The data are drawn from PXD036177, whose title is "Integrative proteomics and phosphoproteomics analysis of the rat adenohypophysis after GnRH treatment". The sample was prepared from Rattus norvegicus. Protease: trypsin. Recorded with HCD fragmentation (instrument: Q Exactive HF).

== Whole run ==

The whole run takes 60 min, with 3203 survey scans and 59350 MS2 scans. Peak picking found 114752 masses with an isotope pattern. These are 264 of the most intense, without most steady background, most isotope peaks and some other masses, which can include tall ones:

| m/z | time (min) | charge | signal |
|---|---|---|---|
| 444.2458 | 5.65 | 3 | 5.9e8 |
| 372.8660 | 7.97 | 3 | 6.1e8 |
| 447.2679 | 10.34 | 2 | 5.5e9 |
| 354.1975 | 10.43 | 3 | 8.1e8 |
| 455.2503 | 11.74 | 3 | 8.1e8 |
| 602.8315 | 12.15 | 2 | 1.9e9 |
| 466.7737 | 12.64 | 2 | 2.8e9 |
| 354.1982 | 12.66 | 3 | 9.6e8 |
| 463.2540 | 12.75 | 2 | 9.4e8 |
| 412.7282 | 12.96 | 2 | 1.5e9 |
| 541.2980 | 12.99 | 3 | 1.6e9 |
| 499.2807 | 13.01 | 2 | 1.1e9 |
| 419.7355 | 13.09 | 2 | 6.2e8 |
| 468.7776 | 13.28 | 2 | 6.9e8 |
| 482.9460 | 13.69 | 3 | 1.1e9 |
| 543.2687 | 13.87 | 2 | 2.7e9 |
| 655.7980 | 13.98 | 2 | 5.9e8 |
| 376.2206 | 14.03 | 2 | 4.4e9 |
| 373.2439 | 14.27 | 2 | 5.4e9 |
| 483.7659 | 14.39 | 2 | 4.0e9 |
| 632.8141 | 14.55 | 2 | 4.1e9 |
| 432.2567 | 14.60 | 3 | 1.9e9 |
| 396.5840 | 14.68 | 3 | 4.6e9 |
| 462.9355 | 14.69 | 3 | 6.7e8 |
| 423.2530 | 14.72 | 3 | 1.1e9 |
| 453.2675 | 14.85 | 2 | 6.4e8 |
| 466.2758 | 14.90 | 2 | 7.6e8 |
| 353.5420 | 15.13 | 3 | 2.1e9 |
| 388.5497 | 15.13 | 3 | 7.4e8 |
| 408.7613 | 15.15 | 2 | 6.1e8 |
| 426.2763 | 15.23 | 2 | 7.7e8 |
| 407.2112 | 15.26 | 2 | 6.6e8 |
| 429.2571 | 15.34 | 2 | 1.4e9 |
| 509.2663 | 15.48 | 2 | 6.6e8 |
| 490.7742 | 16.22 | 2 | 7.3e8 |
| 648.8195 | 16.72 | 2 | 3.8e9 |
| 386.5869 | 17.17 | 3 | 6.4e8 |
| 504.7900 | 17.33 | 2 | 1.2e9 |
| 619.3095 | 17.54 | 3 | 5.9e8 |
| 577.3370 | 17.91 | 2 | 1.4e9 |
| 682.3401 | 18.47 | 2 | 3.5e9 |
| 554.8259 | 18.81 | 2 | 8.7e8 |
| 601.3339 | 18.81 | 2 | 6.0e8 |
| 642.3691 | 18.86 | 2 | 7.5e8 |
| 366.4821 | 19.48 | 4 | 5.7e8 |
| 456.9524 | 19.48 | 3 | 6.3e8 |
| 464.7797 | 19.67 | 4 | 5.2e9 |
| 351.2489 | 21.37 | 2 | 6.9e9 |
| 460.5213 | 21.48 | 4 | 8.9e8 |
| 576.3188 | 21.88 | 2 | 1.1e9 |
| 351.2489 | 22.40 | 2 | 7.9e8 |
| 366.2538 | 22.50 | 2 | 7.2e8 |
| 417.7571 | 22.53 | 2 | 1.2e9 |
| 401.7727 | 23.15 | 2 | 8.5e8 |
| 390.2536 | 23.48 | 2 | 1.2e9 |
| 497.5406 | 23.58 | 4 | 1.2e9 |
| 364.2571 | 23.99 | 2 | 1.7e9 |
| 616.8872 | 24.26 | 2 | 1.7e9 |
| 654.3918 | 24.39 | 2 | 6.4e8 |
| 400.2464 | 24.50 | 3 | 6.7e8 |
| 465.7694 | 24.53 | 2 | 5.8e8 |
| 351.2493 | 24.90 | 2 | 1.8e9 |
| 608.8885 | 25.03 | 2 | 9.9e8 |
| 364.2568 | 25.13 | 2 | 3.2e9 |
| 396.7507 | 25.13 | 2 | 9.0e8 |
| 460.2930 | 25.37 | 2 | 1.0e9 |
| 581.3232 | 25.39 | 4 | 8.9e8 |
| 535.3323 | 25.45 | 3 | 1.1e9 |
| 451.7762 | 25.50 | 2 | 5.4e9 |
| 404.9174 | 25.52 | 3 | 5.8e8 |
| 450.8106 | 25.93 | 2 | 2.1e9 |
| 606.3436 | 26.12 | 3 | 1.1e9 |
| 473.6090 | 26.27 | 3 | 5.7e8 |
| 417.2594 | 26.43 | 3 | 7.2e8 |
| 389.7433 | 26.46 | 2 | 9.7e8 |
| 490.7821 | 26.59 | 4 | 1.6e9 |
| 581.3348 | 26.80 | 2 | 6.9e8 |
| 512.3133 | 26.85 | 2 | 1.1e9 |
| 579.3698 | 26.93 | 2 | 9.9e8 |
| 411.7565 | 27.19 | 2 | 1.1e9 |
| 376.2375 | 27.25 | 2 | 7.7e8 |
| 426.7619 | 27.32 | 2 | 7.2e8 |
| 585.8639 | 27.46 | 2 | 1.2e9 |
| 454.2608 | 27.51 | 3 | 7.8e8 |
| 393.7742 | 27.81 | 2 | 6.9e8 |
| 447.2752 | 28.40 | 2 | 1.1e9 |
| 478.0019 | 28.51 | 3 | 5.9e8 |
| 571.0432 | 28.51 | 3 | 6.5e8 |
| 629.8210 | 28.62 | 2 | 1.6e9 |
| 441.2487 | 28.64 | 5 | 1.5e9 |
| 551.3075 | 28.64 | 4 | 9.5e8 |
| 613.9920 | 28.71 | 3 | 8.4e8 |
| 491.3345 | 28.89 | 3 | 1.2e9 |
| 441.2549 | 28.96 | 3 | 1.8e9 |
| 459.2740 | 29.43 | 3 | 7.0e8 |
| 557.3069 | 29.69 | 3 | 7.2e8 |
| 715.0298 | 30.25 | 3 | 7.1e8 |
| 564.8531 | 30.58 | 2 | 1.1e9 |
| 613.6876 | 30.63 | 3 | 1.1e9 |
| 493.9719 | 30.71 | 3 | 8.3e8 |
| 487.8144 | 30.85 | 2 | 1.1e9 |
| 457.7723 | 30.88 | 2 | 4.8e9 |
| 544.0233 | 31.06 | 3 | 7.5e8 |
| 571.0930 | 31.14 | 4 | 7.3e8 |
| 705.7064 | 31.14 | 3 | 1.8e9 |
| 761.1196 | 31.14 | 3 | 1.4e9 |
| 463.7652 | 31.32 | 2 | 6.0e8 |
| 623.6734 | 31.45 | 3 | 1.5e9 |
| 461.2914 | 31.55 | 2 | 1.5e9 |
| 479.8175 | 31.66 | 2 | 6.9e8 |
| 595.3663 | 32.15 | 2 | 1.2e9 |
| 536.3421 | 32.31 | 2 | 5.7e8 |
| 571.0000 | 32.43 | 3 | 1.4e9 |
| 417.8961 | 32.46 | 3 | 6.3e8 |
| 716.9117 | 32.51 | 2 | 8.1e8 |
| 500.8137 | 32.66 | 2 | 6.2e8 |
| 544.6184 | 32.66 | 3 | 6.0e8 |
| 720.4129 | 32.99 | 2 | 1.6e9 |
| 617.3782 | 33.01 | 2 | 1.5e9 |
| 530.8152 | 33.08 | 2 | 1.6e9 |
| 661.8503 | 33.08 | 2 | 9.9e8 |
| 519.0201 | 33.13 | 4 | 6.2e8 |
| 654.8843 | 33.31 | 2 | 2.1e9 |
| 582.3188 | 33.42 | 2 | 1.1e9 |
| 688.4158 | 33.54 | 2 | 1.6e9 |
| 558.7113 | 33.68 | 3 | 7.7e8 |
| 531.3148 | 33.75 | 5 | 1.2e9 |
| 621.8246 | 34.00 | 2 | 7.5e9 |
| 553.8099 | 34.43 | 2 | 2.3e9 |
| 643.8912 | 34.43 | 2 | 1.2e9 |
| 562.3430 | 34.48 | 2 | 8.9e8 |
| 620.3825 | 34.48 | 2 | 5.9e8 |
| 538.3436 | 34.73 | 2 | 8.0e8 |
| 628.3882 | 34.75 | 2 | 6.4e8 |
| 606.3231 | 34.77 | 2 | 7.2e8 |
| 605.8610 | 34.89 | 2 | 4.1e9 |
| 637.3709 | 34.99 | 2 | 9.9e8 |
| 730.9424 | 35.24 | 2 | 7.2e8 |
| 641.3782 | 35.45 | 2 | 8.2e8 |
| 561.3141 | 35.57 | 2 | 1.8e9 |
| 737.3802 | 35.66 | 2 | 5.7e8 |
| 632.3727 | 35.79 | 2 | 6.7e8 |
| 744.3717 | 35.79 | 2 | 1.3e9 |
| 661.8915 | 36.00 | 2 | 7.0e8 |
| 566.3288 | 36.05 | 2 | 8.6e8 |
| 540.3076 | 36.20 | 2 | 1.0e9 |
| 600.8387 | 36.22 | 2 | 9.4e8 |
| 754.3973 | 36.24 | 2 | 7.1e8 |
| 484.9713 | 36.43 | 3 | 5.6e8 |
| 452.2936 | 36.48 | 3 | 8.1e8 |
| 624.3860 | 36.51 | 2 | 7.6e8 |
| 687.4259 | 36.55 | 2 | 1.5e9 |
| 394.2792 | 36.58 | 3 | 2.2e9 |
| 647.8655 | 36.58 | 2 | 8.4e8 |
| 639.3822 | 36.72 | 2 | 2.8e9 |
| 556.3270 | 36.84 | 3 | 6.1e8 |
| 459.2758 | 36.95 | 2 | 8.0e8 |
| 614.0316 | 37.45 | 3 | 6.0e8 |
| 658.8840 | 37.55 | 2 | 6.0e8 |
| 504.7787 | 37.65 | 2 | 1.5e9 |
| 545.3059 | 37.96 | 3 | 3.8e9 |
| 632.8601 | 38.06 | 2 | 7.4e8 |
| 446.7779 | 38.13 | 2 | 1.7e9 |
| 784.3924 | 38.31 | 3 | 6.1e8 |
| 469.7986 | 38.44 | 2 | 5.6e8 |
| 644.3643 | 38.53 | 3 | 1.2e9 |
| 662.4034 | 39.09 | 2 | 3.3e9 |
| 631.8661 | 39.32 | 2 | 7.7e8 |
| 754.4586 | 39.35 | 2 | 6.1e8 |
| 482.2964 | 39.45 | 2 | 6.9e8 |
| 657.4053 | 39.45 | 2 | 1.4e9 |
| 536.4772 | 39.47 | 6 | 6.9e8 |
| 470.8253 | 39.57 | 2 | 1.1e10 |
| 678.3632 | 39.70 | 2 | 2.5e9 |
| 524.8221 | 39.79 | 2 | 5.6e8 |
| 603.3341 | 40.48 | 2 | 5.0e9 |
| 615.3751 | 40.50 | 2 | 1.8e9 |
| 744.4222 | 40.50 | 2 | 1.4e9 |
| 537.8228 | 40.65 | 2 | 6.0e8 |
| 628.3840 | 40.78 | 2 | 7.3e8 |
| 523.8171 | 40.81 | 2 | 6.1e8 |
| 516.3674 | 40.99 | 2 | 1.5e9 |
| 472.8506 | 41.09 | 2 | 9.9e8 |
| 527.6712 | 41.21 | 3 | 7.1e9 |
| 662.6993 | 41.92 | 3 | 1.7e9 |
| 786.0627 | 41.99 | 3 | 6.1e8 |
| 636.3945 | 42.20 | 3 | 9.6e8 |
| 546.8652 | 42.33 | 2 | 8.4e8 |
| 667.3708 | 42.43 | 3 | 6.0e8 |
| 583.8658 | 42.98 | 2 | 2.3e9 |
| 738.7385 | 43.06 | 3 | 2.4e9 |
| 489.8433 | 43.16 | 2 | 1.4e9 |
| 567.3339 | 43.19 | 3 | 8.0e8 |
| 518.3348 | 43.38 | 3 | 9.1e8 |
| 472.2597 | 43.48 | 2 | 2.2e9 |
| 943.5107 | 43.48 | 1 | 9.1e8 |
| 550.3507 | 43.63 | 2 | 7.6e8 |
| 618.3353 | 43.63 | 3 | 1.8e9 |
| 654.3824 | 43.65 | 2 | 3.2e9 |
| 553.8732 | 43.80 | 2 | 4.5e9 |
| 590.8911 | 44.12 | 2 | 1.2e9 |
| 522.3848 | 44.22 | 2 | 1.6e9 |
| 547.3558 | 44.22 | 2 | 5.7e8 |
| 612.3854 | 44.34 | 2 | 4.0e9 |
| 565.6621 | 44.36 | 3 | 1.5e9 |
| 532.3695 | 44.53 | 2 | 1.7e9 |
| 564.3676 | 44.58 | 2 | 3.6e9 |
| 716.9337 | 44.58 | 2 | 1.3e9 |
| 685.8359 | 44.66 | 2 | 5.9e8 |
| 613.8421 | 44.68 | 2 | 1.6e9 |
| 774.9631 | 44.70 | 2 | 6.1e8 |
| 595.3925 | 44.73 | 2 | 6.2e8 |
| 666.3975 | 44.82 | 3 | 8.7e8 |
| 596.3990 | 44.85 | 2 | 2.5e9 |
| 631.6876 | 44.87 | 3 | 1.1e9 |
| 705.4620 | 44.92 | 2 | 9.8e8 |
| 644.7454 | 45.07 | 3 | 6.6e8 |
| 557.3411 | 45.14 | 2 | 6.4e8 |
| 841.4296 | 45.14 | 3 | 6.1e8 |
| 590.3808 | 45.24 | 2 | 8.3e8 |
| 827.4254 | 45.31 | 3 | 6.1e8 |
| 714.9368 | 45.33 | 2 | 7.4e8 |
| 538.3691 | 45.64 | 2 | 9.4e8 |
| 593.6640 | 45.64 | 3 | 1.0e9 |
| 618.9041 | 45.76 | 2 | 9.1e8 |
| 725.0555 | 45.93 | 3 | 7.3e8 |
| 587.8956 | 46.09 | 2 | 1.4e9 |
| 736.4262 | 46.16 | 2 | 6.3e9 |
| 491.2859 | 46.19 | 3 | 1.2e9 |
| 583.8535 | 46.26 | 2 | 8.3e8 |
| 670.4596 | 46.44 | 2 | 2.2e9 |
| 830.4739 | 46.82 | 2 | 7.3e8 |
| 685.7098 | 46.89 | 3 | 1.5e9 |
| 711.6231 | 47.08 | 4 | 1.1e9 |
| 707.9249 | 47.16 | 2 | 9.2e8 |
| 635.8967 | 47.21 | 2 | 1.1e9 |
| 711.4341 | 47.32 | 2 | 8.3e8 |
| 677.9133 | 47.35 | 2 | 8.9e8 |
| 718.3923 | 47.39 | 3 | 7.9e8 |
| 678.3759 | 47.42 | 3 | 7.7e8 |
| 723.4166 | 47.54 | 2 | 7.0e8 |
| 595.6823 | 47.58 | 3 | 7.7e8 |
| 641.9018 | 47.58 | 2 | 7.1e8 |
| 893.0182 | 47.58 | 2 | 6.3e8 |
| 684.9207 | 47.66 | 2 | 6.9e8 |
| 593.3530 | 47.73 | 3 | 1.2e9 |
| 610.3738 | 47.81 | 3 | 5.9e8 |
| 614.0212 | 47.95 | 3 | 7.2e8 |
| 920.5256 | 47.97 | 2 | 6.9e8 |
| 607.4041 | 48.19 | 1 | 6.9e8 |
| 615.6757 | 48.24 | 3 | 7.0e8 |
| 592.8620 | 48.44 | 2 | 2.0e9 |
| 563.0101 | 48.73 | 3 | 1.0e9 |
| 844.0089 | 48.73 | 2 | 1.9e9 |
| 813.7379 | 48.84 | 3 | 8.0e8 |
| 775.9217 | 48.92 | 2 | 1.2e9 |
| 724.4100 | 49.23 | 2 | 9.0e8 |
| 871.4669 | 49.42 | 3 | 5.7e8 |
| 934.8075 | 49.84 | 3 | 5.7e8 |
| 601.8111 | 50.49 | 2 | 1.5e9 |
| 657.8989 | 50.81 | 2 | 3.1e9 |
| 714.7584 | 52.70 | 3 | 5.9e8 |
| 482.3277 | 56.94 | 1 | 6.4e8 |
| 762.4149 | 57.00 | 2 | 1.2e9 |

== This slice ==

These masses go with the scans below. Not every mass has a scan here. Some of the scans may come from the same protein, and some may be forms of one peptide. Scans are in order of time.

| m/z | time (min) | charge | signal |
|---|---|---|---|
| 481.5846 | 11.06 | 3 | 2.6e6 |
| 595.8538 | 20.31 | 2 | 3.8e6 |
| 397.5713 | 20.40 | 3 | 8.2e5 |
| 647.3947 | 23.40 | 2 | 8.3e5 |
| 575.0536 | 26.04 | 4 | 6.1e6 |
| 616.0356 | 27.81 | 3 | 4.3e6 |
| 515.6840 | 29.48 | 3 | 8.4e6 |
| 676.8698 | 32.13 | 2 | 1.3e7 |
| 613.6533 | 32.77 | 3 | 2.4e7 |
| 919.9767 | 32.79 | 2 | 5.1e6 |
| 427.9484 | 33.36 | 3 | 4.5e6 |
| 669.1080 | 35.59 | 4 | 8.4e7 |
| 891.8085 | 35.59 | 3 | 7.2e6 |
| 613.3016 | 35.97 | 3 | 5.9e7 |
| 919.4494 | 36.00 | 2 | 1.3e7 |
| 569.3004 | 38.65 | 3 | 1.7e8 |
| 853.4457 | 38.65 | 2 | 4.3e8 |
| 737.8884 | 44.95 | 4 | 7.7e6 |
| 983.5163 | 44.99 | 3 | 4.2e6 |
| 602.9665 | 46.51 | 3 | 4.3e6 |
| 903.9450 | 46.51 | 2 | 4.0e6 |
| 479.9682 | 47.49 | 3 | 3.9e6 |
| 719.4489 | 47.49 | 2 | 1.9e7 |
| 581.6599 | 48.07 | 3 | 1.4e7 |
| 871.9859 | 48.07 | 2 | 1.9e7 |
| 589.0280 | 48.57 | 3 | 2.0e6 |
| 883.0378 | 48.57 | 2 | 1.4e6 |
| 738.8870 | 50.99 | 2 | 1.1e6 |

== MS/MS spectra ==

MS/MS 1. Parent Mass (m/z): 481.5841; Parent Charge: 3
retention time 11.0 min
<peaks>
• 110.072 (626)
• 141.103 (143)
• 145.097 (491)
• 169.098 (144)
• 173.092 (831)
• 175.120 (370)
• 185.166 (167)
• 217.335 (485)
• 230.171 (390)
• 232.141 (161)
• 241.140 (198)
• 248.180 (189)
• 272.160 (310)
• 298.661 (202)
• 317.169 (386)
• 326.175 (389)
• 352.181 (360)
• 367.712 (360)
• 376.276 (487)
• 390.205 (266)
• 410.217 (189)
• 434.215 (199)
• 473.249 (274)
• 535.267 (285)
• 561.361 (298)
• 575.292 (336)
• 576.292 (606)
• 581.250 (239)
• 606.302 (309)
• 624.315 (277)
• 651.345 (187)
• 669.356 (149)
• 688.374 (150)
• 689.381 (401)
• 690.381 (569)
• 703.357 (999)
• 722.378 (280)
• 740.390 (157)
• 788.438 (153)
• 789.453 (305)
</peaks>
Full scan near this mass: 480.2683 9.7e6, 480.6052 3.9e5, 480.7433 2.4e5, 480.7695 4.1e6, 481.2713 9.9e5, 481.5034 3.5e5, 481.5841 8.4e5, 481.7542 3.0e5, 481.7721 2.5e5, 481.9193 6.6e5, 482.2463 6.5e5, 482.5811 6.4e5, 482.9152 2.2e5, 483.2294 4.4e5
Top hit: [TMT6plex]-HGGSTAPALC[Carbamidomethyl]SR
Match confidence: 99%
From: EH domain binding protein 1 (Ehbp1, A0A8I5ZKB4)
Annotated peaks: 110.072 [Imm-H], 175.120 [y1], 230.171 [tag ion], 241.140 [b3(2+)], 326.175 [b5-18(2+)], 352.181 [y6(2+)], 410.217 [b7-18(2+)], 535.267 [y4], 606.302 [y5], 651.345 [b5-18], 669.356 [b5], 703.357 [y6], 722.378 [b6-18], 740.390 [b6]

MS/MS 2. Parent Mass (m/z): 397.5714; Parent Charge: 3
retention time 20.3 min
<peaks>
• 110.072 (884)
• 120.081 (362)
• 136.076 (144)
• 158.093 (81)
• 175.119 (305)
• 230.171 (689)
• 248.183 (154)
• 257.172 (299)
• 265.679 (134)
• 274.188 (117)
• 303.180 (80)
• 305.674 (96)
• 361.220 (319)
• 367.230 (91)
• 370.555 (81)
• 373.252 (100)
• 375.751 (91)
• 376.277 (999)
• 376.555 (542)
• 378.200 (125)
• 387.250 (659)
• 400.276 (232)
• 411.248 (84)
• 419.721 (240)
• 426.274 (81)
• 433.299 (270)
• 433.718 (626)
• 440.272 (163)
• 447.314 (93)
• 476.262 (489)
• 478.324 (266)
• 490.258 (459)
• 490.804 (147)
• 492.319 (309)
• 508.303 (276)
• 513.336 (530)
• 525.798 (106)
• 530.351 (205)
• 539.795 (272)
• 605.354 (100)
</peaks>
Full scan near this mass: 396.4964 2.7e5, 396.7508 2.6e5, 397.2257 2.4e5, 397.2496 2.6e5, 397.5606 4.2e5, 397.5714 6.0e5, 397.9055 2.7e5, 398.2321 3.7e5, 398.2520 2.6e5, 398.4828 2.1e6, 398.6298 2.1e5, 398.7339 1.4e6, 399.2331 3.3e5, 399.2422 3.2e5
Top hit: [TMT6plex]-GLM[Oxidation]NPGK[TMT6plex]
Match confidence: 95%
From: D-lactate dehydrogenase (cytochrome) (Ldhd, A0ABK0LS46)
Annotated peaks: 230.171 [tag ion], 265.679 [y3(2+)], 376.277 [y1], 400.276 [b2], 433.299 [y2], 530.351 [y3]

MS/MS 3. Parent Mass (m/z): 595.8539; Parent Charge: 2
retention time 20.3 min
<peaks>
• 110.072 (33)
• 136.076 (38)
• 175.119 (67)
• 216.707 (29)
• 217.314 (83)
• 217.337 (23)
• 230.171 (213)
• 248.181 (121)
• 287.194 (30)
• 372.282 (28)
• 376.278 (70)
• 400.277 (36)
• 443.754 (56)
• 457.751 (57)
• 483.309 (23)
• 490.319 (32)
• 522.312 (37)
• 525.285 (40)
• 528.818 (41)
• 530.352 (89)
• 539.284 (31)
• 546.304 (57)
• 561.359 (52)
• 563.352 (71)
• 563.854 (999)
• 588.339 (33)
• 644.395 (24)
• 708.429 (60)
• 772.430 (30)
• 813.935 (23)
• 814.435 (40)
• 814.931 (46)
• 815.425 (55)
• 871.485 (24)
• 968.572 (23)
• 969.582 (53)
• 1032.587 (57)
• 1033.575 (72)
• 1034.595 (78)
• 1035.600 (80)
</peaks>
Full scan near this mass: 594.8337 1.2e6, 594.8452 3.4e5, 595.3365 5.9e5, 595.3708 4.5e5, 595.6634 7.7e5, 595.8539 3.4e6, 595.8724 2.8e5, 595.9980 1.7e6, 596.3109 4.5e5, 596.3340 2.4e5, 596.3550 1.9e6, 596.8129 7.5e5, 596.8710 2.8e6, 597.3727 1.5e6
Same neutral mass as scan 2, in a different charge state and at about the same time. Recurring here: that scan's b2, y1 and y3.
Top hit: [TMT6plex]-GLM[Oxidation]NPGK[TMT6plex]
Match confidence: 90%
From: D-lactate dehydrogenase (cytochrome) (Ldhd, A0ABK0LS46)
Annotated peaks: 230.171 [tag ion], 287.194 [b1], 372.282 [a2], 376.278 [y1], 400.277 [b2], 530.352 [y3], 563.854 [parent-64(2+)], 644.395 [y4], 815.425 [b6]

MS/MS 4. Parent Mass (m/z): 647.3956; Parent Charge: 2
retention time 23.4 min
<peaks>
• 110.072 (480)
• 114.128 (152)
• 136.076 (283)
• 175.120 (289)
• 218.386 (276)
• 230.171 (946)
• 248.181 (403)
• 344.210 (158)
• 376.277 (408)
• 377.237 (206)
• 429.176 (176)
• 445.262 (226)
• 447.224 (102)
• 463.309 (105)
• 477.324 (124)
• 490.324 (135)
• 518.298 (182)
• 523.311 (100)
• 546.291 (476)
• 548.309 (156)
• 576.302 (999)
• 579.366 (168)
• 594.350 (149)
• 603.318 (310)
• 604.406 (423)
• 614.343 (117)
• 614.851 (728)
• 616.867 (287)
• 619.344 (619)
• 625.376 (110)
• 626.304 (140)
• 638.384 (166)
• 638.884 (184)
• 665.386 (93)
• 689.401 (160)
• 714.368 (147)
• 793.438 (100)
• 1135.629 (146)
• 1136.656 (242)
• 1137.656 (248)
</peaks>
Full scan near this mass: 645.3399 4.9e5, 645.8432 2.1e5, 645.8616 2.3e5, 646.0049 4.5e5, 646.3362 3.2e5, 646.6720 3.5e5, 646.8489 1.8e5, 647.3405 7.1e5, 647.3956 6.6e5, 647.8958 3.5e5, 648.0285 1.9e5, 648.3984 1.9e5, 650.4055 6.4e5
Top hit: [TMT6plex]-STLNSVSK[TMT6plex]
Match confidence: 90%
From: Calcium-independent phospholipase A2-gamma (Pnpla8, D3ZRC4)
Annotated peaks: 230.171 [tag ion], 376.277 [y1], 463.309 [y2], 638.384 [parent-18(2+)], 638.884 [parent-17(2+)]

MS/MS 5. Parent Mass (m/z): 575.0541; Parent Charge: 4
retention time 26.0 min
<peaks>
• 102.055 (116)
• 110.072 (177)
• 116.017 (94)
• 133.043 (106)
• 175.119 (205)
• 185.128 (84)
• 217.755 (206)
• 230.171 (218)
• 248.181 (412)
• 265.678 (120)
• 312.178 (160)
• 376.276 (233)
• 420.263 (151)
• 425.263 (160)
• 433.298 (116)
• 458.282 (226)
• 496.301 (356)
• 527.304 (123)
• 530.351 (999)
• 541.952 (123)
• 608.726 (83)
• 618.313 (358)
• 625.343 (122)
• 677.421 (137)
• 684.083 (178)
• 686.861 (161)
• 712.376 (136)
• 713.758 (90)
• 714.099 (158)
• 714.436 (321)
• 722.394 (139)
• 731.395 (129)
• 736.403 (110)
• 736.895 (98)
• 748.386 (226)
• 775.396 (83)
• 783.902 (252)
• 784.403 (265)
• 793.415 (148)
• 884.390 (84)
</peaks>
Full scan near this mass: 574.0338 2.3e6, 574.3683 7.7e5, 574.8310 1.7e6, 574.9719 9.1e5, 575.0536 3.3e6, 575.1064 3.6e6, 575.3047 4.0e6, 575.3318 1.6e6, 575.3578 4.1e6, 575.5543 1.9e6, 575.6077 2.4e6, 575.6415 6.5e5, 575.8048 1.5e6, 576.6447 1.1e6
Top hit: [TMT6plex]-EVC[Carbamidomethyl]LASERPTVNSEAIHR
Match confidence: 99%
From: DNA mismatch repair protein (Msh6, D4A0U9)
Annotated peaks: 102.055 [Imm-E], 110.072 [Imm-H], 133.043 [Imm-C(cam)], 175.119 [y1], 185.128 [internal LA], 230.171 [tag ion], 312.178 [y2], 425.263 [y3], 458.282 [b2], 496.301 [y4], 618.313 [b3], 625.343 [y5], 686.861 [b10(2+)], 712.376 [y6], 731.395 [b4], 748.386 [y13(2+)], 775.396 [y14-17(2+)], 783.902 [y14(2+)], 784.403 [b12-18(2+)], 793.415 [b12(2+)]

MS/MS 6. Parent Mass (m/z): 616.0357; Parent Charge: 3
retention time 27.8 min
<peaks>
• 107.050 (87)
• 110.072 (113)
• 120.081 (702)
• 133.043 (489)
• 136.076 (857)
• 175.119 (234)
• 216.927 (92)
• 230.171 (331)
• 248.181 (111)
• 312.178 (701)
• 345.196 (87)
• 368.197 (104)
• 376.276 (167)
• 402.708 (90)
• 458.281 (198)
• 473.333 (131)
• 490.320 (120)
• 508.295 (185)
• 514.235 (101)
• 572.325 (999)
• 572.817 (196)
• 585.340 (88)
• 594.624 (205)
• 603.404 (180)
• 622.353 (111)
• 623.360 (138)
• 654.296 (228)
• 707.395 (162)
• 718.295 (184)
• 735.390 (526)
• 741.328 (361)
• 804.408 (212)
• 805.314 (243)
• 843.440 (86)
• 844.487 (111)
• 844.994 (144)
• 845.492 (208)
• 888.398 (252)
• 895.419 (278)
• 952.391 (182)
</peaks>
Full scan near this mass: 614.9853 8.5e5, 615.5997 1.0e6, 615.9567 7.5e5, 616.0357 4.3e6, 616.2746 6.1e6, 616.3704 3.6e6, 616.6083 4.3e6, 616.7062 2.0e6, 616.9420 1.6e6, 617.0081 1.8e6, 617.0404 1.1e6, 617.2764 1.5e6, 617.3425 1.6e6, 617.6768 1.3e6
Top hit: [TMT6plex]-K[TMT6plex]PSEDEVLNK[TMT6plex]
Match confidence: 90%
From: EH domain binding protein 1 (Ehbp1, A0A8I5ZKB4)
Annotated peaks: 230.171 [tag ion], 376.276 [y1], 490.320 [y2], 508.295 [b5(2+)], 572.817 [b6(2+)], 603.404 [y3], 622.353 [b7(2+)]

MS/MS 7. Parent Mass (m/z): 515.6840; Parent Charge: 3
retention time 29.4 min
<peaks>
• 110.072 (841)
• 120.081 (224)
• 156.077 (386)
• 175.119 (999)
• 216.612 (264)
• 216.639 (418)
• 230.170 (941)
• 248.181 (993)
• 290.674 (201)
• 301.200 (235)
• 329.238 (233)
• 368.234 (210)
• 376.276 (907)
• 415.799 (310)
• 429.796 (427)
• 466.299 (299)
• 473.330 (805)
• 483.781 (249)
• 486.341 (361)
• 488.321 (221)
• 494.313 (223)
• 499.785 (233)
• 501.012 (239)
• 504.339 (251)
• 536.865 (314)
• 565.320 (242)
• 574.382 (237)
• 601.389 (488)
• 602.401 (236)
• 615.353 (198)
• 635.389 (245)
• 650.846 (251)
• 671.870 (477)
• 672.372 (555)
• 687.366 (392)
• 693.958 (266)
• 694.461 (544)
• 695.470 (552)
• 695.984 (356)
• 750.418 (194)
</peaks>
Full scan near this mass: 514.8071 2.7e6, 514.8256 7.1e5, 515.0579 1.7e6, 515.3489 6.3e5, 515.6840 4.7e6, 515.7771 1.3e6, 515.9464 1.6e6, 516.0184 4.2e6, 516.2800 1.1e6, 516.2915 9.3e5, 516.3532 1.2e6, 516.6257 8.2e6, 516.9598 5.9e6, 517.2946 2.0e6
Top hit: [TMT6plex]-K[TMT6plex]TGLITPK[TMT6plex]
Match confidence: 99%
From: DNA mismatch repair protein (Msh6, D4A0U9)
Annotated peaks: 230.170 [tag ion], 376.276 [y1], 429.796 [b4(2+)], 473.330 [y2], 486.341 [b5(2+)], 536.865 [b6(2+)], 574.382 [y3]

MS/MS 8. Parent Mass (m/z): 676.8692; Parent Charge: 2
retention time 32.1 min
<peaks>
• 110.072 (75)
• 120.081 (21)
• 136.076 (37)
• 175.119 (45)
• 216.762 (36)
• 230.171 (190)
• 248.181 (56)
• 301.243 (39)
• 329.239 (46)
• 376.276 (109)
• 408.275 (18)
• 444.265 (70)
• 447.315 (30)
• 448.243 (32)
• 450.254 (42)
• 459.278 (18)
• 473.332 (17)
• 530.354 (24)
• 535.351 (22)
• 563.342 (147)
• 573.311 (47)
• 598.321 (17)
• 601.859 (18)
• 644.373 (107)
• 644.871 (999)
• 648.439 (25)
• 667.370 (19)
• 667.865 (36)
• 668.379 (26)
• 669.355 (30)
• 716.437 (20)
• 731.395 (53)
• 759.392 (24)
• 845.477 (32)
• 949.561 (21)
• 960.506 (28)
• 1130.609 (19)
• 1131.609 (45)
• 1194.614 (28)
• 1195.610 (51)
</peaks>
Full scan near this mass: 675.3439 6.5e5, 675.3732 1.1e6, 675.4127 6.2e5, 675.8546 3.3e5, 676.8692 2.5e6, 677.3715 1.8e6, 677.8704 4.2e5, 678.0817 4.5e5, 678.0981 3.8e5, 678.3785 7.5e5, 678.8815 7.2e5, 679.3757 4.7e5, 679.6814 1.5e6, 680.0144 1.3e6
Top hit: [TMT6plex]-VDEWM[Oxidation]AK[TMT6plex]
Match confidence: 90%
From: Similar to prion protein interacting protein 1, isoform CRA_b (LOC313535, A6JZE0)
Annotated peaks: 230.171 [tag ion], 301.243 [a1], 329.239 [b1], 376.276 [y1], 444.265 [b2], 447.315 [y2], 530.354 [y3-64], 573.311 [b3], 644.871 [parent-64(2+)], 667.865 [parent-18(2+)], 731.395 [a4], 759.392 [b4], 845.477 [y5-64], 960.506 [y6-64]

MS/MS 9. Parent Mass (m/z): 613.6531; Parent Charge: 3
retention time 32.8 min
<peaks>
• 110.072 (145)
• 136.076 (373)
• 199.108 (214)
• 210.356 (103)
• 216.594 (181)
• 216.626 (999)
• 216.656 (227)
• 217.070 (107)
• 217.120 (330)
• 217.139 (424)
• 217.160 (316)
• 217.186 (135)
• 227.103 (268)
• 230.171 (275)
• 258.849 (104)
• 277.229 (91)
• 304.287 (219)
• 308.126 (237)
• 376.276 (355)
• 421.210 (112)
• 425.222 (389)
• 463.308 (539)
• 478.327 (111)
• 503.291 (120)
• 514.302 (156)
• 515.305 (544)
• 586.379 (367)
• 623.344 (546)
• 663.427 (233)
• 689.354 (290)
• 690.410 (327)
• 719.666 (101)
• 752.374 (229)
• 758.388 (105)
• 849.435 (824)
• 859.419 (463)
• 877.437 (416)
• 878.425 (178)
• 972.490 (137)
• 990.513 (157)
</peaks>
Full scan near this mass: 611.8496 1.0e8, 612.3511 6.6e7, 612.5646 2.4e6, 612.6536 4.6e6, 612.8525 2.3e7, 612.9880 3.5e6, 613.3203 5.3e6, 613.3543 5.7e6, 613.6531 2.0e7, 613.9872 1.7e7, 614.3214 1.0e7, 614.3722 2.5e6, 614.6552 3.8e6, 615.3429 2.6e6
Top hit: [TMT6plex]-C[Carbamidomethyl]LADSTLPEC[Carbamidomethyl]SK[TMT6plex]
Match confidence: 99%
From: Afamin (Afm, P36953)
Annotated peaks: 230.171 [tag ion], 376.276 [y1], 425.222 [y5(2+)], 463.308 [y2], 503.291 [b2], 623.344 [y3], 689.354 [b4], 752.374 [y4], 849.435 [y5], 859.419 [b6-18], 877.437 [b6], 972.490 [b7-18], 990.513 [b7]

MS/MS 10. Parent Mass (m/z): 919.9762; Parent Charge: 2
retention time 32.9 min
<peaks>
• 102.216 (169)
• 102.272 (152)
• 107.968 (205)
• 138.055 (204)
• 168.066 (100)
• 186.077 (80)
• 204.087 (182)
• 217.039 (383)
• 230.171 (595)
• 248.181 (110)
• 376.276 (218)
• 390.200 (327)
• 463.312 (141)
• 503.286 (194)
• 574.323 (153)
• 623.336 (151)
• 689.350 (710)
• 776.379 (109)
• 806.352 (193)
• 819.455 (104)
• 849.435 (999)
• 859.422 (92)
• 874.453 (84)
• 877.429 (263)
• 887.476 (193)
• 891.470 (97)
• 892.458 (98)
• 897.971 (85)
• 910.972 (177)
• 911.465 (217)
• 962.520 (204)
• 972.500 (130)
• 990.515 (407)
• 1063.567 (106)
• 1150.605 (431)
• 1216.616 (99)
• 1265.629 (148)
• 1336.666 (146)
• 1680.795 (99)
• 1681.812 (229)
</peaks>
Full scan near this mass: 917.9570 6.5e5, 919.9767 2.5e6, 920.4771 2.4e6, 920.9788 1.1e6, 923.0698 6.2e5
Same neutral mass as scan 9, at another charge and at about the same time. Recurring here: that scan's b2, b4, b6, b7, y1, y2, y3 and y5.
Top hit: [TMT6plex]-C[Carbamidomethyl]LADSTLPEC[Carbamidomethyl]SK[TMT6plex]
Match confidence: 99%
From: Afamin (Afm, P36953)
Annotated peaks: 230.171 [tag ion], 376.276 [y1], 390.200 [b1], 463.312 [y2], 503.286 [b2], 574.323 [b3], 623.336 [y3], 689.350 [b4], 776.379 [b5], 849.435 [y5], 859.422 [b6-18], 877.429 [b6], 910.972 [parent-18(2+)], 911.465 [parent-17(2+)], 962.520 [y6], 972.500 [b7-18], 990.515 [b7], 1063.567 [y7], 1150.605 [y8], 1216.616 [b9], 1265.629 [y9], 1336.666 [y10]

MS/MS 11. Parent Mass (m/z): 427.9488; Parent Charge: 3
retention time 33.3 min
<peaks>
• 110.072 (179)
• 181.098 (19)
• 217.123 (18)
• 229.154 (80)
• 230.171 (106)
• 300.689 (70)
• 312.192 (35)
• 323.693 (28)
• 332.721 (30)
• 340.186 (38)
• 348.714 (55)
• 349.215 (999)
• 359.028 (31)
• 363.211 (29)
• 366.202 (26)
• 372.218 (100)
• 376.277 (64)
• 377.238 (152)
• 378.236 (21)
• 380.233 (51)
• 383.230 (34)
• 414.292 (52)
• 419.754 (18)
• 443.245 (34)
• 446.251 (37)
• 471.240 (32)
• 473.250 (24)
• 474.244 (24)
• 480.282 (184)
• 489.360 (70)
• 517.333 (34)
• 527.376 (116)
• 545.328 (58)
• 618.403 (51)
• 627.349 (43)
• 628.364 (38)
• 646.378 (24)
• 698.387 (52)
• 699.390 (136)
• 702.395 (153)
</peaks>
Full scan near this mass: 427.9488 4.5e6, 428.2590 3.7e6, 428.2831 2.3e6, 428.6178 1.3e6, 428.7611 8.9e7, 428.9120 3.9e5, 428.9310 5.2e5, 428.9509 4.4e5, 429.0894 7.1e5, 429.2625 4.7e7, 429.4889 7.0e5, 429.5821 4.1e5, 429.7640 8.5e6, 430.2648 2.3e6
Top hit: [TMT6plex]-LALHELK[TMT6plex]
Match confidence: 98%
From: GTP:AMP phosphotransferase AK3, mitochondrial (Ak3, P29411)
Annotated peaks: 110.072 [Imm-H], 230.171 [tag ion], 332.721 [b4(2+)], 376.277 [y1], 378.236 [y4(2+)], 414.292 [b2], 489.360 [y2], 527.376 [b3], 618.403 [y3]

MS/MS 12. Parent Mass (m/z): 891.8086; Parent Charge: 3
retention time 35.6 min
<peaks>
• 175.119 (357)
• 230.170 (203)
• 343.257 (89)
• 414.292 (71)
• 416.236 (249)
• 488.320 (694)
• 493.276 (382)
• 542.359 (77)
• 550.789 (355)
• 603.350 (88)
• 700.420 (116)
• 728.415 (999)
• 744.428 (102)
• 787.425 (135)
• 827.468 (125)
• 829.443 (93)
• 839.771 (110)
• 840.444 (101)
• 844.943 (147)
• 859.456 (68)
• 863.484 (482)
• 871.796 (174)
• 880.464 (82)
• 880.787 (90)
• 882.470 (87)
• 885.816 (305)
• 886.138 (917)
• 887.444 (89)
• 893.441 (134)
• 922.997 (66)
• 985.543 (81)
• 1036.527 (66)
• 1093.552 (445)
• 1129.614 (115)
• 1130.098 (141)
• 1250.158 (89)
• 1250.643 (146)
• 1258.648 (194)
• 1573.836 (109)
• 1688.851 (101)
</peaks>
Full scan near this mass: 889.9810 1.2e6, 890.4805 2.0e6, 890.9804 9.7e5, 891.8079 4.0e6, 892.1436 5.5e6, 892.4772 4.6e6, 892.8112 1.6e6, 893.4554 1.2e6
Top hit: [TMT6plex]-ADC[Carbamidomethyl]IINANK[TMT6plex]DDRPEDLSLR
Match confidence: 90%
From: Afamin (Afm, P36953)
Annotated peaks: 175.119 [y1], 230.170 [tag ion], 416.236 [b2], 488.320 [y4], 493.276 [y8(2+)], 550.789 [y9(2+)], 603.350 [y5], 787.425 [b10(2+)], 829.443 [y7], 844.943 [b11(2+)], 886.138 [parent-17(3+)], 922.997 [b12(2+)], 985.543 [y8], 1093.552 [b15(2+)], 1250.158 [b18(2+)], 1573.836 [b10]

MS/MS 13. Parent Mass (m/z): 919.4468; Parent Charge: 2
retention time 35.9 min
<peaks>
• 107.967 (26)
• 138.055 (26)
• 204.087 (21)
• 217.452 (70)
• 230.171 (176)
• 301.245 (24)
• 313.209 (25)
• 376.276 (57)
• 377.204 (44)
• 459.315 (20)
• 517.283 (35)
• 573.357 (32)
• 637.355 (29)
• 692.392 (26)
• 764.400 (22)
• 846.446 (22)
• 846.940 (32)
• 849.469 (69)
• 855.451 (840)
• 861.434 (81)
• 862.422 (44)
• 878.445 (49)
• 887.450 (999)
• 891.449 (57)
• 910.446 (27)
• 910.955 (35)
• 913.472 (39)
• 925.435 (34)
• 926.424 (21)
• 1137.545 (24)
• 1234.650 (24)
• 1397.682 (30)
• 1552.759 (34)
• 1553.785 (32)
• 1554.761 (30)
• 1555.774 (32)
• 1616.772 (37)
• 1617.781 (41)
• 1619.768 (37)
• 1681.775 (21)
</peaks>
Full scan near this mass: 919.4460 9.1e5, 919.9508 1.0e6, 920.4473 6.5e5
Top hit: [TMT6plex]-M[Oxidation]AGSAFDFENM[Oxidation]K[TMT6plex]
Match confidence: 90%
From: Rab GDP dissociation inhibitor alpha (Gdi1, P50398)
Annotated peaks: 230.171 [tag ion], 376.276 [y1], 377.204 [b1], 459.315 [y2-64], 573.357 [y3-64], 637.355 [y3], 849.469 [y5-64], 861.434 [b7-64], 887.450 [parent-64(2+)], 910.446 [parent-18(2+)], 910.955 [parent-18(2+)+i], 913.472 [y5], 925.435 [b7], 1137.545 [b9-64], 1397.682 [y11-64]

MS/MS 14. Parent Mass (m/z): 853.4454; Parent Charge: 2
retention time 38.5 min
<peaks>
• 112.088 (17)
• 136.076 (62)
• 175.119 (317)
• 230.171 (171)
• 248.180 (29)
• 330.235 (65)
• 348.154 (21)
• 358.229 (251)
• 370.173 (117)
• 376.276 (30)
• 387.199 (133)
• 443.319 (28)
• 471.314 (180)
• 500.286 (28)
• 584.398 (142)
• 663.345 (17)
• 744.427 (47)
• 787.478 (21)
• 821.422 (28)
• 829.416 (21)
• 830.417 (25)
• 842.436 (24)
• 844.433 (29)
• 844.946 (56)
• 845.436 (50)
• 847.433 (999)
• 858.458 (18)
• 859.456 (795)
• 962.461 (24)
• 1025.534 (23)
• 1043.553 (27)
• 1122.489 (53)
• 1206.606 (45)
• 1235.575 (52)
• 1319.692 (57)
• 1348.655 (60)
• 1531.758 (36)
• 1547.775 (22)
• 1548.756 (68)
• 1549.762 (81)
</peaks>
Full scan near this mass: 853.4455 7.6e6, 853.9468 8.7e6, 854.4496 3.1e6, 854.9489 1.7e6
Top hit: [TMT6plex]-QLIC[Carbamidomethyl]DPSYIPDR
Match confidence: 99%
From: Rab GDP dissociation inhibitor alpha (Gdi1, P50398)
Annotated peaks: 112.088 [Imm-R-17], 136.076 [Imm-Y], 175.119 [y1], 230.171 [tag ion], 330.235 [a1], 348.154 [internal PSY], 358.229 [b1], 370.173 [y3-17], 387.199 [y3], 443.319 [a2], 471.314 [b2], 500.286 [y4], 584.398 [b3], 663.345 [y5], 744.427 [b4], 829.416 [y7-18], 842.436 [b5-17], 844.433 [parent-18(2+)], 847.433 [y7], 859.456 [b5], 962.461 [y8], 1025.534 [b7-18], 1122.489 [y9], 1206.606 [b8], 1235.575 [y10], 1319.692 [b9], 1348.655 [y11], 1531.758 [b11]

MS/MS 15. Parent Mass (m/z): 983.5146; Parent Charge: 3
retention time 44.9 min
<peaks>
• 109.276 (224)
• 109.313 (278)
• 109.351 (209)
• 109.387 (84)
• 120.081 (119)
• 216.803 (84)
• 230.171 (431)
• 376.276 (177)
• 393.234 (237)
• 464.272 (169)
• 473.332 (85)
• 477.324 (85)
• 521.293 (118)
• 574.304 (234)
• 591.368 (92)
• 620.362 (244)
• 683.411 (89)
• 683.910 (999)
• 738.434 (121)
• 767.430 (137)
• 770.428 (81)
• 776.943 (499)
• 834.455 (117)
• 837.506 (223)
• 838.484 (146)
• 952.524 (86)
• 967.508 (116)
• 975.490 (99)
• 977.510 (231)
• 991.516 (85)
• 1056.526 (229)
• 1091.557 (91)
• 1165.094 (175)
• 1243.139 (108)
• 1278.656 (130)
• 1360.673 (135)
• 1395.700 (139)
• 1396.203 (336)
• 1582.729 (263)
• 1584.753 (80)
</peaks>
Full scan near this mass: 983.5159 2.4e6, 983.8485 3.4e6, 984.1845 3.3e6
Top hit: [TMT6plex]-YAGVFAENAEDADGK[TMT6plex]DVFNTK[TMT6plex]
Match confidence: 99%
From: C1GALT1-specific chaperone 1 (C1galt1c1, Q499P3)
Annotated peaks: 120.081 [Imm-F], 230.171 [tag ion], 376.276 [y1], 393.234 [b1], 464.272 [b2], 477.324 [y2], 521.293 [b3], 591.368 [y3], 620.362 [b4], 683.910 [y8(2+)], 738.434 [y4], 767.430 [b5], 776.943 [y10(2+)], 834.455 [y11(2+)], 837.506 [y5], 952.524 [y6], 967.508 [b7], 977.510 [parent-18(3+)], 991.516 [y14(2+)], 1056.526 [b16(2+)], 1091.557 [y16(2+)], 1165.094 [y17(2+)], 1243.139 [y19(2+)], 1278.656 [y20(2+)], 1582.729 [b13]

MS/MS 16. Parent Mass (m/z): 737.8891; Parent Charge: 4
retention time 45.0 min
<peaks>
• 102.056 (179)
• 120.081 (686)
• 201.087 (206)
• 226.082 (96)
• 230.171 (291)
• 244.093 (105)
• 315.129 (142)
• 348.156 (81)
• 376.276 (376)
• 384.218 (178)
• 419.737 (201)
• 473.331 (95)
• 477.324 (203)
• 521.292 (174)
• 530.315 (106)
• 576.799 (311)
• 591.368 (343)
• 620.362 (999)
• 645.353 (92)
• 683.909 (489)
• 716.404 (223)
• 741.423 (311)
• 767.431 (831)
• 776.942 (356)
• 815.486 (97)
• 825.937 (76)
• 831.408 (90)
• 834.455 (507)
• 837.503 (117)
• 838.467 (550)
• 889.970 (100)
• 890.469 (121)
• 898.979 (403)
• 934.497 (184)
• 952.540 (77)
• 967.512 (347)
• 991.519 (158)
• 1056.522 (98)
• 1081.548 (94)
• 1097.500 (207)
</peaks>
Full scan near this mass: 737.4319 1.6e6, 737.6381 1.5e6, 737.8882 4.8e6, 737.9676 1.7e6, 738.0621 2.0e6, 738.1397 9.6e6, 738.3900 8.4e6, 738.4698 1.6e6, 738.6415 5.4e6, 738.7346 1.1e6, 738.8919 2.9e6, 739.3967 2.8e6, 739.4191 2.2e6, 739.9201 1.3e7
The same neutral mass as scan 15, in a different charge state and at about the same time. Shared peaks include that scan's y2, y3, y5, y6, y8(2+), y10(2+), y11(2+) and y14(2+).
Top hit: [TMT6plex]-YAGVFAENAEDADGK[TMT6plex]DVFNTK[TMT6plex]
Match confidence: 99%
From: C1GALT1-specific chaperone 1 (C1galt1c1, Q499P3)
Annotated peaks: 102.056 [Imm-E], 120.081 [Imm-F], 201.087 [internal AE], 226.082 [internal EN-18], 230.171 [tag ion], 244.093 [internal EN], 315.129 [internal AEN], 348.156 [internal FAE], 376.276 [y1], 477.324 [y2], 521.292 [b3], 530.315 [internal DGK[TMT6plex]], 591.368 [y3], 620.362 [b4], 683.909 [y8(2+)], 741.423 [y9(2+)], 767.431 [b5], 776.942 [y10(2+)], 825.937 [y11-17(2+)], 834.455 [y11(2+)], 837.503 [y5], 838.467 [b6], 889.970 [y12-18(2+)], 890.469 [y12-17(2+)], 898.979 [y12(2+)], 934.497 [y13(2+)], 952.540 [y6], 967.512 [b7], 991.519 [y14(2+)], 1056.522 [b16(2+)], 1081.548 [b8]

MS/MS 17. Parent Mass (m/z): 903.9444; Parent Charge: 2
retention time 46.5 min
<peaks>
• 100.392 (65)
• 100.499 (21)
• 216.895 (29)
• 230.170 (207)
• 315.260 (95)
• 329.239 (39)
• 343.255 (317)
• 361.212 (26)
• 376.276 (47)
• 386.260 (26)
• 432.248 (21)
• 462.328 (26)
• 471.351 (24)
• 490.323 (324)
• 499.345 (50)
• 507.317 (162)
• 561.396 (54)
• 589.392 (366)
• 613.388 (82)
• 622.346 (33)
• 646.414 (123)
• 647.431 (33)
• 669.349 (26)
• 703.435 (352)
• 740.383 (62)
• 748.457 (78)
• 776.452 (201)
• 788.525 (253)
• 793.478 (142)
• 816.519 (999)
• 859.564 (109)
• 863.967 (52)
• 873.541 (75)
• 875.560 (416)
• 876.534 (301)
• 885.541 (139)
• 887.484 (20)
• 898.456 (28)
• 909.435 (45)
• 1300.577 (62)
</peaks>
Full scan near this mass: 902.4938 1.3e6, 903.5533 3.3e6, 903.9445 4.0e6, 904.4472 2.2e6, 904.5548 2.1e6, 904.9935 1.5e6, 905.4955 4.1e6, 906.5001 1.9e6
Top hit: [TMT6plex]-MAGSAFDFEN[Deamidated]MK[TMT6plex]
Match confidence: 80%
From: Rab GDP dissociation inhibitor alpha (Gdi1, P50398), if the peptide is right
Annotated peaks: 230.170 [tag ion], 361.212 [b1], 376.276 [y1], 432.248 [b2], 507.317 [y2], 622.346 [y3], 898.456 [y5], 909.435 [b7], 1300.577 [b10]

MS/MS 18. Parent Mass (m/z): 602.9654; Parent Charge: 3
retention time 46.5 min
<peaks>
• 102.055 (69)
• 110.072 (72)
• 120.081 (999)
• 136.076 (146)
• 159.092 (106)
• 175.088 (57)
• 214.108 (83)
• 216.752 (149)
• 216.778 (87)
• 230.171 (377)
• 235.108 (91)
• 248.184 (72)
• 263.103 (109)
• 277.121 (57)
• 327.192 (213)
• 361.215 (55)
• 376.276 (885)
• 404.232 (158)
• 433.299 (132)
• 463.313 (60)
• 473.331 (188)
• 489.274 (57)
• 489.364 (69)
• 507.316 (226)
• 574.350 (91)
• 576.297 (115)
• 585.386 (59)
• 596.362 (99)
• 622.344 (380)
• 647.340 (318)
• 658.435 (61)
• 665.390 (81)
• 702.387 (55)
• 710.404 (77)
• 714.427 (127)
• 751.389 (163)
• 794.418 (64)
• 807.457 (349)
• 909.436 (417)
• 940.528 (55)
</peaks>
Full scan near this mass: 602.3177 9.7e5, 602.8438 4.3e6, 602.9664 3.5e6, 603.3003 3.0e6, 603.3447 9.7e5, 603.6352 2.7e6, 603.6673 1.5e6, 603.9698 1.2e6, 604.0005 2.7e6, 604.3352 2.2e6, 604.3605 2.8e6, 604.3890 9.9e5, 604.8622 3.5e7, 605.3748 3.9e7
Top hit: [TMT6plex]-MAGSAFDFEN[Deamidated]MK[TMT6plex]
Match confidence: 99%
From: Rab GDP dissociation inhibitor alpha (Gdi1, P50398)
Annotated peaks: 102.055 [Imm-E], 120.081 [Imm-F], 230.171 [tag ion], 235.108 [internal FD-28], 263.103 [internal FD], 277.121 [internal FE], 361.215 [b1], 376.276 [y1], 489.274 [b3], 507.316 [y2], 576.297 [b4], 622.344 [y3], 647.340 [b5], 751.389 [y4], 794.418 [b6], 909.436 [b7]

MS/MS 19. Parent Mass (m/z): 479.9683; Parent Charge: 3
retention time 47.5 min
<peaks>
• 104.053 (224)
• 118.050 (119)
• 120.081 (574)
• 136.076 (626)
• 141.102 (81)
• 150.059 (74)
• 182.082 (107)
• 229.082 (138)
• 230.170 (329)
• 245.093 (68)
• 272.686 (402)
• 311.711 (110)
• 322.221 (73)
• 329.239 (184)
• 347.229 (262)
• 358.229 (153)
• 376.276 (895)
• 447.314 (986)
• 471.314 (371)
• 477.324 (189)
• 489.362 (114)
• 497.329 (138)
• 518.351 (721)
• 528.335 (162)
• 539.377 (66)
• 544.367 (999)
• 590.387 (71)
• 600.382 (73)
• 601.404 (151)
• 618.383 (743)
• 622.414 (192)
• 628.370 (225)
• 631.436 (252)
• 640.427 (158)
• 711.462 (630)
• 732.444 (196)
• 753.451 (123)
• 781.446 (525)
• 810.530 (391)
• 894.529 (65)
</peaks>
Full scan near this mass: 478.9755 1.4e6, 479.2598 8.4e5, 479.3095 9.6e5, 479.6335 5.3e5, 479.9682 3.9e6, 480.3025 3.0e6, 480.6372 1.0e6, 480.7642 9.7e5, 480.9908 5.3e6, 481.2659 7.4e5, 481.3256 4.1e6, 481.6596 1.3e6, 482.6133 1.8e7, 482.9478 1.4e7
Top hit: [TMT6plex]-QLFYLPAK[TMT6plex]
Match confidence: 99%
From: Mortality factor 4-like protein 1 (Morf4l1, Q6AYU1)
Annotated peaks: 120.081 [Imm-F], 136.076 [Imm-Y], 230.170 [tag ion], 272.686 [y3(2+)], 358.229 [b1], 376.276 [y1], 447.314 [y2], 471.314 [b2], 544.367 [y3], 590.387 [a3], 618.383 [b3], 640.427 [y4-17], 753.451 [a4], 781.446 [b4], 894.529 [b5]

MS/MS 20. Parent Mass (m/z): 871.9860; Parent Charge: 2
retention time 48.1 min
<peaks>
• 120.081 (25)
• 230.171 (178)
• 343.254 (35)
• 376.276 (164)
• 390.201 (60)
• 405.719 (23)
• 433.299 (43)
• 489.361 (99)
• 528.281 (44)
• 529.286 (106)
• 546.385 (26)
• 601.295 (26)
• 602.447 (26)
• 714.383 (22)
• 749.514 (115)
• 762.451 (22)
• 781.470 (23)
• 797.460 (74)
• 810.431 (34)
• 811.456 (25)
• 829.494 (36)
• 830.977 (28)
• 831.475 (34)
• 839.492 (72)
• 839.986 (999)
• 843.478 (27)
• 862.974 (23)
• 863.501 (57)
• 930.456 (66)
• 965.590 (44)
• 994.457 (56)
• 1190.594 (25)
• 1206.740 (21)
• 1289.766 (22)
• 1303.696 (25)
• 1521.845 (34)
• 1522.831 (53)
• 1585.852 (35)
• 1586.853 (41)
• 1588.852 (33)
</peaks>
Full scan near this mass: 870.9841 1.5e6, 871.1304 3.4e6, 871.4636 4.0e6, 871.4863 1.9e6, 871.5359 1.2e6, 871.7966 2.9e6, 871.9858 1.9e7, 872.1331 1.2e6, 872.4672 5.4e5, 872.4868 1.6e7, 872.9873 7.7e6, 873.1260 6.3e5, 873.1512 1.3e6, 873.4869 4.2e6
Top hit: [TMT6plex]-C[Carbamidomethyl]M[Oxidation]QLTDFILK[TMT6plex]
Match confidence: 99%
From: Large ribosomal subunit protein eL14 (Rpl14, Q63507)
Annotated peaks: 120.081 [Imm-F], 230.171 [tag ion], 376.276 [y1], 390.201 [b1], 489.361 [y2], 601.295 [b3-64], 602.447 [y3], 714.383 [b4-64], 749.514 [y4], 839.986 [parent-64(2+)], 862.974 [parent-18(2+)], 930.456 [b6-64], 965.590 [y6], 994.457 [b6], 1206.740 [y8], 1289.766 [y9-64], 1303.696 [b9-64]

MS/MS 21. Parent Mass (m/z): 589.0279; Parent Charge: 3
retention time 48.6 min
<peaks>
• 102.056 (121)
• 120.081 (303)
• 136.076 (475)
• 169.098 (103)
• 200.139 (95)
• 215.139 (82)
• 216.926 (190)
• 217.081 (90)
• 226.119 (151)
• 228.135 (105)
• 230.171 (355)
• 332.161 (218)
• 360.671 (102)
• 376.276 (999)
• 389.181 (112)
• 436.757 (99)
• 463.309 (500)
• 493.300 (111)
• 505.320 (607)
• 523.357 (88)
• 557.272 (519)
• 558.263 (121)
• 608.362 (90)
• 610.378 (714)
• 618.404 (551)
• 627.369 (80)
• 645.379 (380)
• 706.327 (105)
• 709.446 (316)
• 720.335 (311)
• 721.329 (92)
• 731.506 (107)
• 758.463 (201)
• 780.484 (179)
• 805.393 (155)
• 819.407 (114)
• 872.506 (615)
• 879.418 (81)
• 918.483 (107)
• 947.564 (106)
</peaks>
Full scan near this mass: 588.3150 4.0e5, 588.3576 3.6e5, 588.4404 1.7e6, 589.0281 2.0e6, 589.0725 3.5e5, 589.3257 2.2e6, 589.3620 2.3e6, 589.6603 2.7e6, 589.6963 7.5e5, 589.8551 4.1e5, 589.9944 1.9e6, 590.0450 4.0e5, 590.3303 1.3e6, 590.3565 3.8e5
Top hit: [TMT6plex]-TLNSINIAVFSK[TMT6plex]
Match confidence: 99%
From: Afamin (Afm, P36953)
Annotated peaks: 120.081 [Imm-F], 200.139 [internal LN-28], 228.135 [internal LN], 230.171 [tag ion], 376.276 [y1], 463.309 [y2], 610.378 [y3], 627.369 [b4-18], 645.379 [b4], 709.446 [y4], 758.463 [b5], 780.484 [y5], 872.506 [b6]

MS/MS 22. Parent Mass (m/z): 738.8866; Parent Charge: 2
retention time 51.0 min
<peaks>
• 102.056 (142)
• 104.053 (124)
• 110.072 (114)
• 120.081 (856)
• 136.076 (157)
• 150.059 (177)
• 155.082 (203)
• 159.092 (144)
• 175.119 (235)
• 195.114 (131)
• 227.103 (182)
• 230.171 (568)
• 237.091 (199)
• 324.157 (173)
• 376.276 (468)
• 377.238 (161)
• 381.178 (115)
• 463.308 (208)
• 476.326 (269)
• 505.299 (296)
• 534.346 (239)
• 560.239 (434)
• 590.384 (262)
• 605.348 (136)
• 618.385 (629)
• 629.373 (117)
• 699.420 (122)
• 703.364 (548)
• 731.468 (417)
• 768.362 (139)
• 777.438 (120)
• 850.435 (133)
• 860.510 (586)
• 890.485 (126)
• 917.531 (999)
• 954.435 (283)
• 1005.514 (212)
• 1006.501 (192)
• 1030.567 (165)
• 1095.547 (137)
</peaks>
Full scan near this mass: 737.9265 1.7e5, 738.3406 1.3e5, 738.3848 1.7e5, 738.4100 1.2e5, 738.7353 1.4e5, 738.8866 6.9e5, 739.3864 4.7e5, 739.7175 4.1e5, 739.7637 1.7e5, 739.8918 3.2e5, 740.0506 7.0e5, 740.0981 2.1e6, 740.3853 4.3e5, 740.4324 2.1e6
Top hit: [TMT6plex]-FQLLEGPPESM
Match confidence: 99%
From: Rab GDP dissociation inhibitor alpha (Gdi1, P50398)
Annotated peaks: 102.056 [Imm-E], 104.053 [Imm-M], 120.081 [Imm-F], 150.059 [y1], 155.082 [internal GP], 195.114 [internal PP], 227.103 [internal PE], 230.171 [tag ion], 237.091 [y2], 324.157 [internal PPE], 377.238 [b1], 381.178 [internal EGPP], 505.299 [b2], 560.239 [y5], 590.384 [a3], 618.385 [b3], 731.468 [b4], 860.510 [b5], 917.531 [b6]

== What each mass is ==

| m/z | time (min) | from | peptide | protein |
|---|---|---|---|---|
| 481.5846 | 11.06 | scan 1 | [TMT6plex]-HGGSTAPALC[Carbamidomethyl]SR | Ehbp1 |
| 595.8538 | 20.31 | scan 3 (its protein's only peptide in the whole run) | [TMT6plex]-GLM[Oxidation]NPGK[TMT6plex] | Ldhd (rests on one peptide) |
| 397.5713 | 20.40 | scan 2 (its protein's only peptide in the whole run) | [TMT6plex]-GLM[Oxidation]NPGK[TMT6plex] | Ldhd (rests on one peptide) |
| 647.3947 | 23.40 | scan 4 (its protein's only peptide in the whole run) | [TMT6plex]-STLNSVSK[TMT6plex] | Pnpla8 (rests on one peptide) |
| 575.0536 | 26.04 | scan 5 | [TMT6plex]-EVC[Carbamidomethyl]LASERPTVNSEAIHR | Msh6 |
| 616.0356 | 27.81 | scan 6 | [TMT6plex]-K[TMT6plex]PSEDEVLNK[TMT6plex] | Ehbp1 |
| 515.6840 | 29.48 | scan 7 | [TMT6plex]-K[TMT6plex]TGLITPK[TMT6plex] | Msh6 |
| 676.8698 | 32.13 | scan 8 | [TMT6plex]-VDEWM[Oxidation]AK[TMT6plex] | Similar to prion protein interacting protein 1, isoform CRA_b (A6JZE0) |
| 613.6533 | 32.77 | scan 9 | [TMT6plex]-C[Carbamidomethyl]LADSTLPEC[Carbamidomethyl]SK[TMT6plex] | Afm |
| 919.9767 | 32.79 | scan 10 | [TMT6plex]-C[Carbamidomethyl]LADSTLPEC[Carbamidomethyl]SK[TMT6plex] | Afm |
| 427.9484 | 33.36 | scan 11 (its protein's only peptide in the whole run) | [TMT6plex]-LALHELK[TMT6plex] | Ak3 (rests on one peptide) |
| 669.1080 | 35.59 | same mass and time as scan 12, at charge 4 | [TMT6plex]-ADC[Carbamidomethyl]IINANK[TMT6plex]DDRPEDLSLR | Afm |
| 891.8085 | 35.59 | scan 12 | [TMT6plex]-ADC[Carbamidomethyl]IINANK[TMT6plex]DDRPEDLSLR | Afm |
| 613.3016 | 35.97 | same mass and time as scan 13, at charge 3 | [TMT6plex]-M[Oxidation]AGSAFDFENM[Oxidation]K[TMT6plex] | Gdi1 |
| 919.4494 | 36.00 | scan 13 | [TMT6plex]-M[Oxidation]AGSAFDFENM[Oxidation]K[TMT6plex] | Gdi1 |
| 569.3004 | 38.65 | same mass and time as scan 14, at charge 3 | [TMT6plex]-QLIC[Carbamidomethyl]DPSYIPDR | Gdi1 |
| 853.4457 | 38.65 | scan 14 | [TMT6plex]-QLIC[Carbamidomethyl]DPSYIPDR | Gdi1 |
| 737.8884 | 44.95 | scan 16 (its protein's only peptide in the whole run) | [TMT6plex]-YAGVFAENAEDADGK[TMT6plex]DVFNTK[TMT6plex] | C1galt1c1 (rests on one peptide) |
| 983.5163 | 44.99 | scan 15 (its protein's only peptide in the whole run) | [TMT6plex]-YAGVFAENAEDADGK[TMT6plex]DVFNTK[TMT6plex] | C1galt1c1 (rests on one peptide) |
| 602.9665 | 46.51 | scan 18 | [TMT6plex]-MAGSAFDFEN[Deamidated]MK[TMT6plex] | Gdi1 |
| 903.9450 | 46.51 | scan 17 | [TMT6plex]-MAGSAFDFEN[Deamidated]MK[TMT6plex] (uncertain) | Gdi1, if the peptide is right |
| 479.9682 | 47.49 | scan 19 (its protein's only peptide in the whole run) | [TMT6plex]-QLFYLPAK[TMT6plex] | Morf4l1 (rests on one peptide) |
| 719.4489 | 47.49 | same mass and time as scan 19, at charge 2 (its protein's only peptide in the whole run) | [TMT6plex]-QLFYLPAK[TMT6plex] | Morf4l1 (rests on one peptide) |
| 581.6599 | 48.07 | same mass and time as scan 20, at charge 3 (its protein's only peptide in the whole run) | [TMT6plex]-C[Carbamidomethyl]M[Oxidation]QLTDFILK[TMT6plex] | Rpl14 (rests on one peptide) |
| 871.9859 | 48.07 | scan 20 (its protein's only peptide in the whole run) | [TMT6plex]-C[Carbamidomethyl]M[Oxidation]QLTDFILK[TMT6plex] | Rpl14 (rests on one peptide) |
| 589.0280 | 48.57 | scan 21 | [TMT6plex]-TLNSINIAVFSK[TMT6plex] | Afm |
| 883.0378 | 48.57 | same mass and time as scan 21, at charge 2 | [TMT6plex]-TLNSINIAVFSK[TMT6plex] | Afm |
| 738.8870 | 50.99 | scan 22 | [TMT6plex]-FQLLEGPPESM | Gdi1 |

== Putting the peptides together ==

- Scans 1 and 6: 2 peptides of EH domain binding protein 1 (Ehbp1, A0A8I5ZKB4). These scans cover residues 779-790 and 995-1004 of its 1170 residues.
- Scans 5 and 7: 2 peptides of DNA mismatch repair protein (Msh6, D4A0U9). These scans cover residues 1003-1010 and 1416-1433 of its 1441 residues.
- Scans 9, 10, 12 and 21: 3 peptides of Afamin (Afm, P36953). These scans cover residues 77-88, 234-245 and 311-329 of its 608 residues.
- Scans 13, 14, 18 and 22: 3 peptides of Rab GDP dissociation inhibitor alpha (Gdi1, P50398). These scans cover residues 56-66, 279-290 and 424-435 of its 447 residues. Scan 17 may belong here too.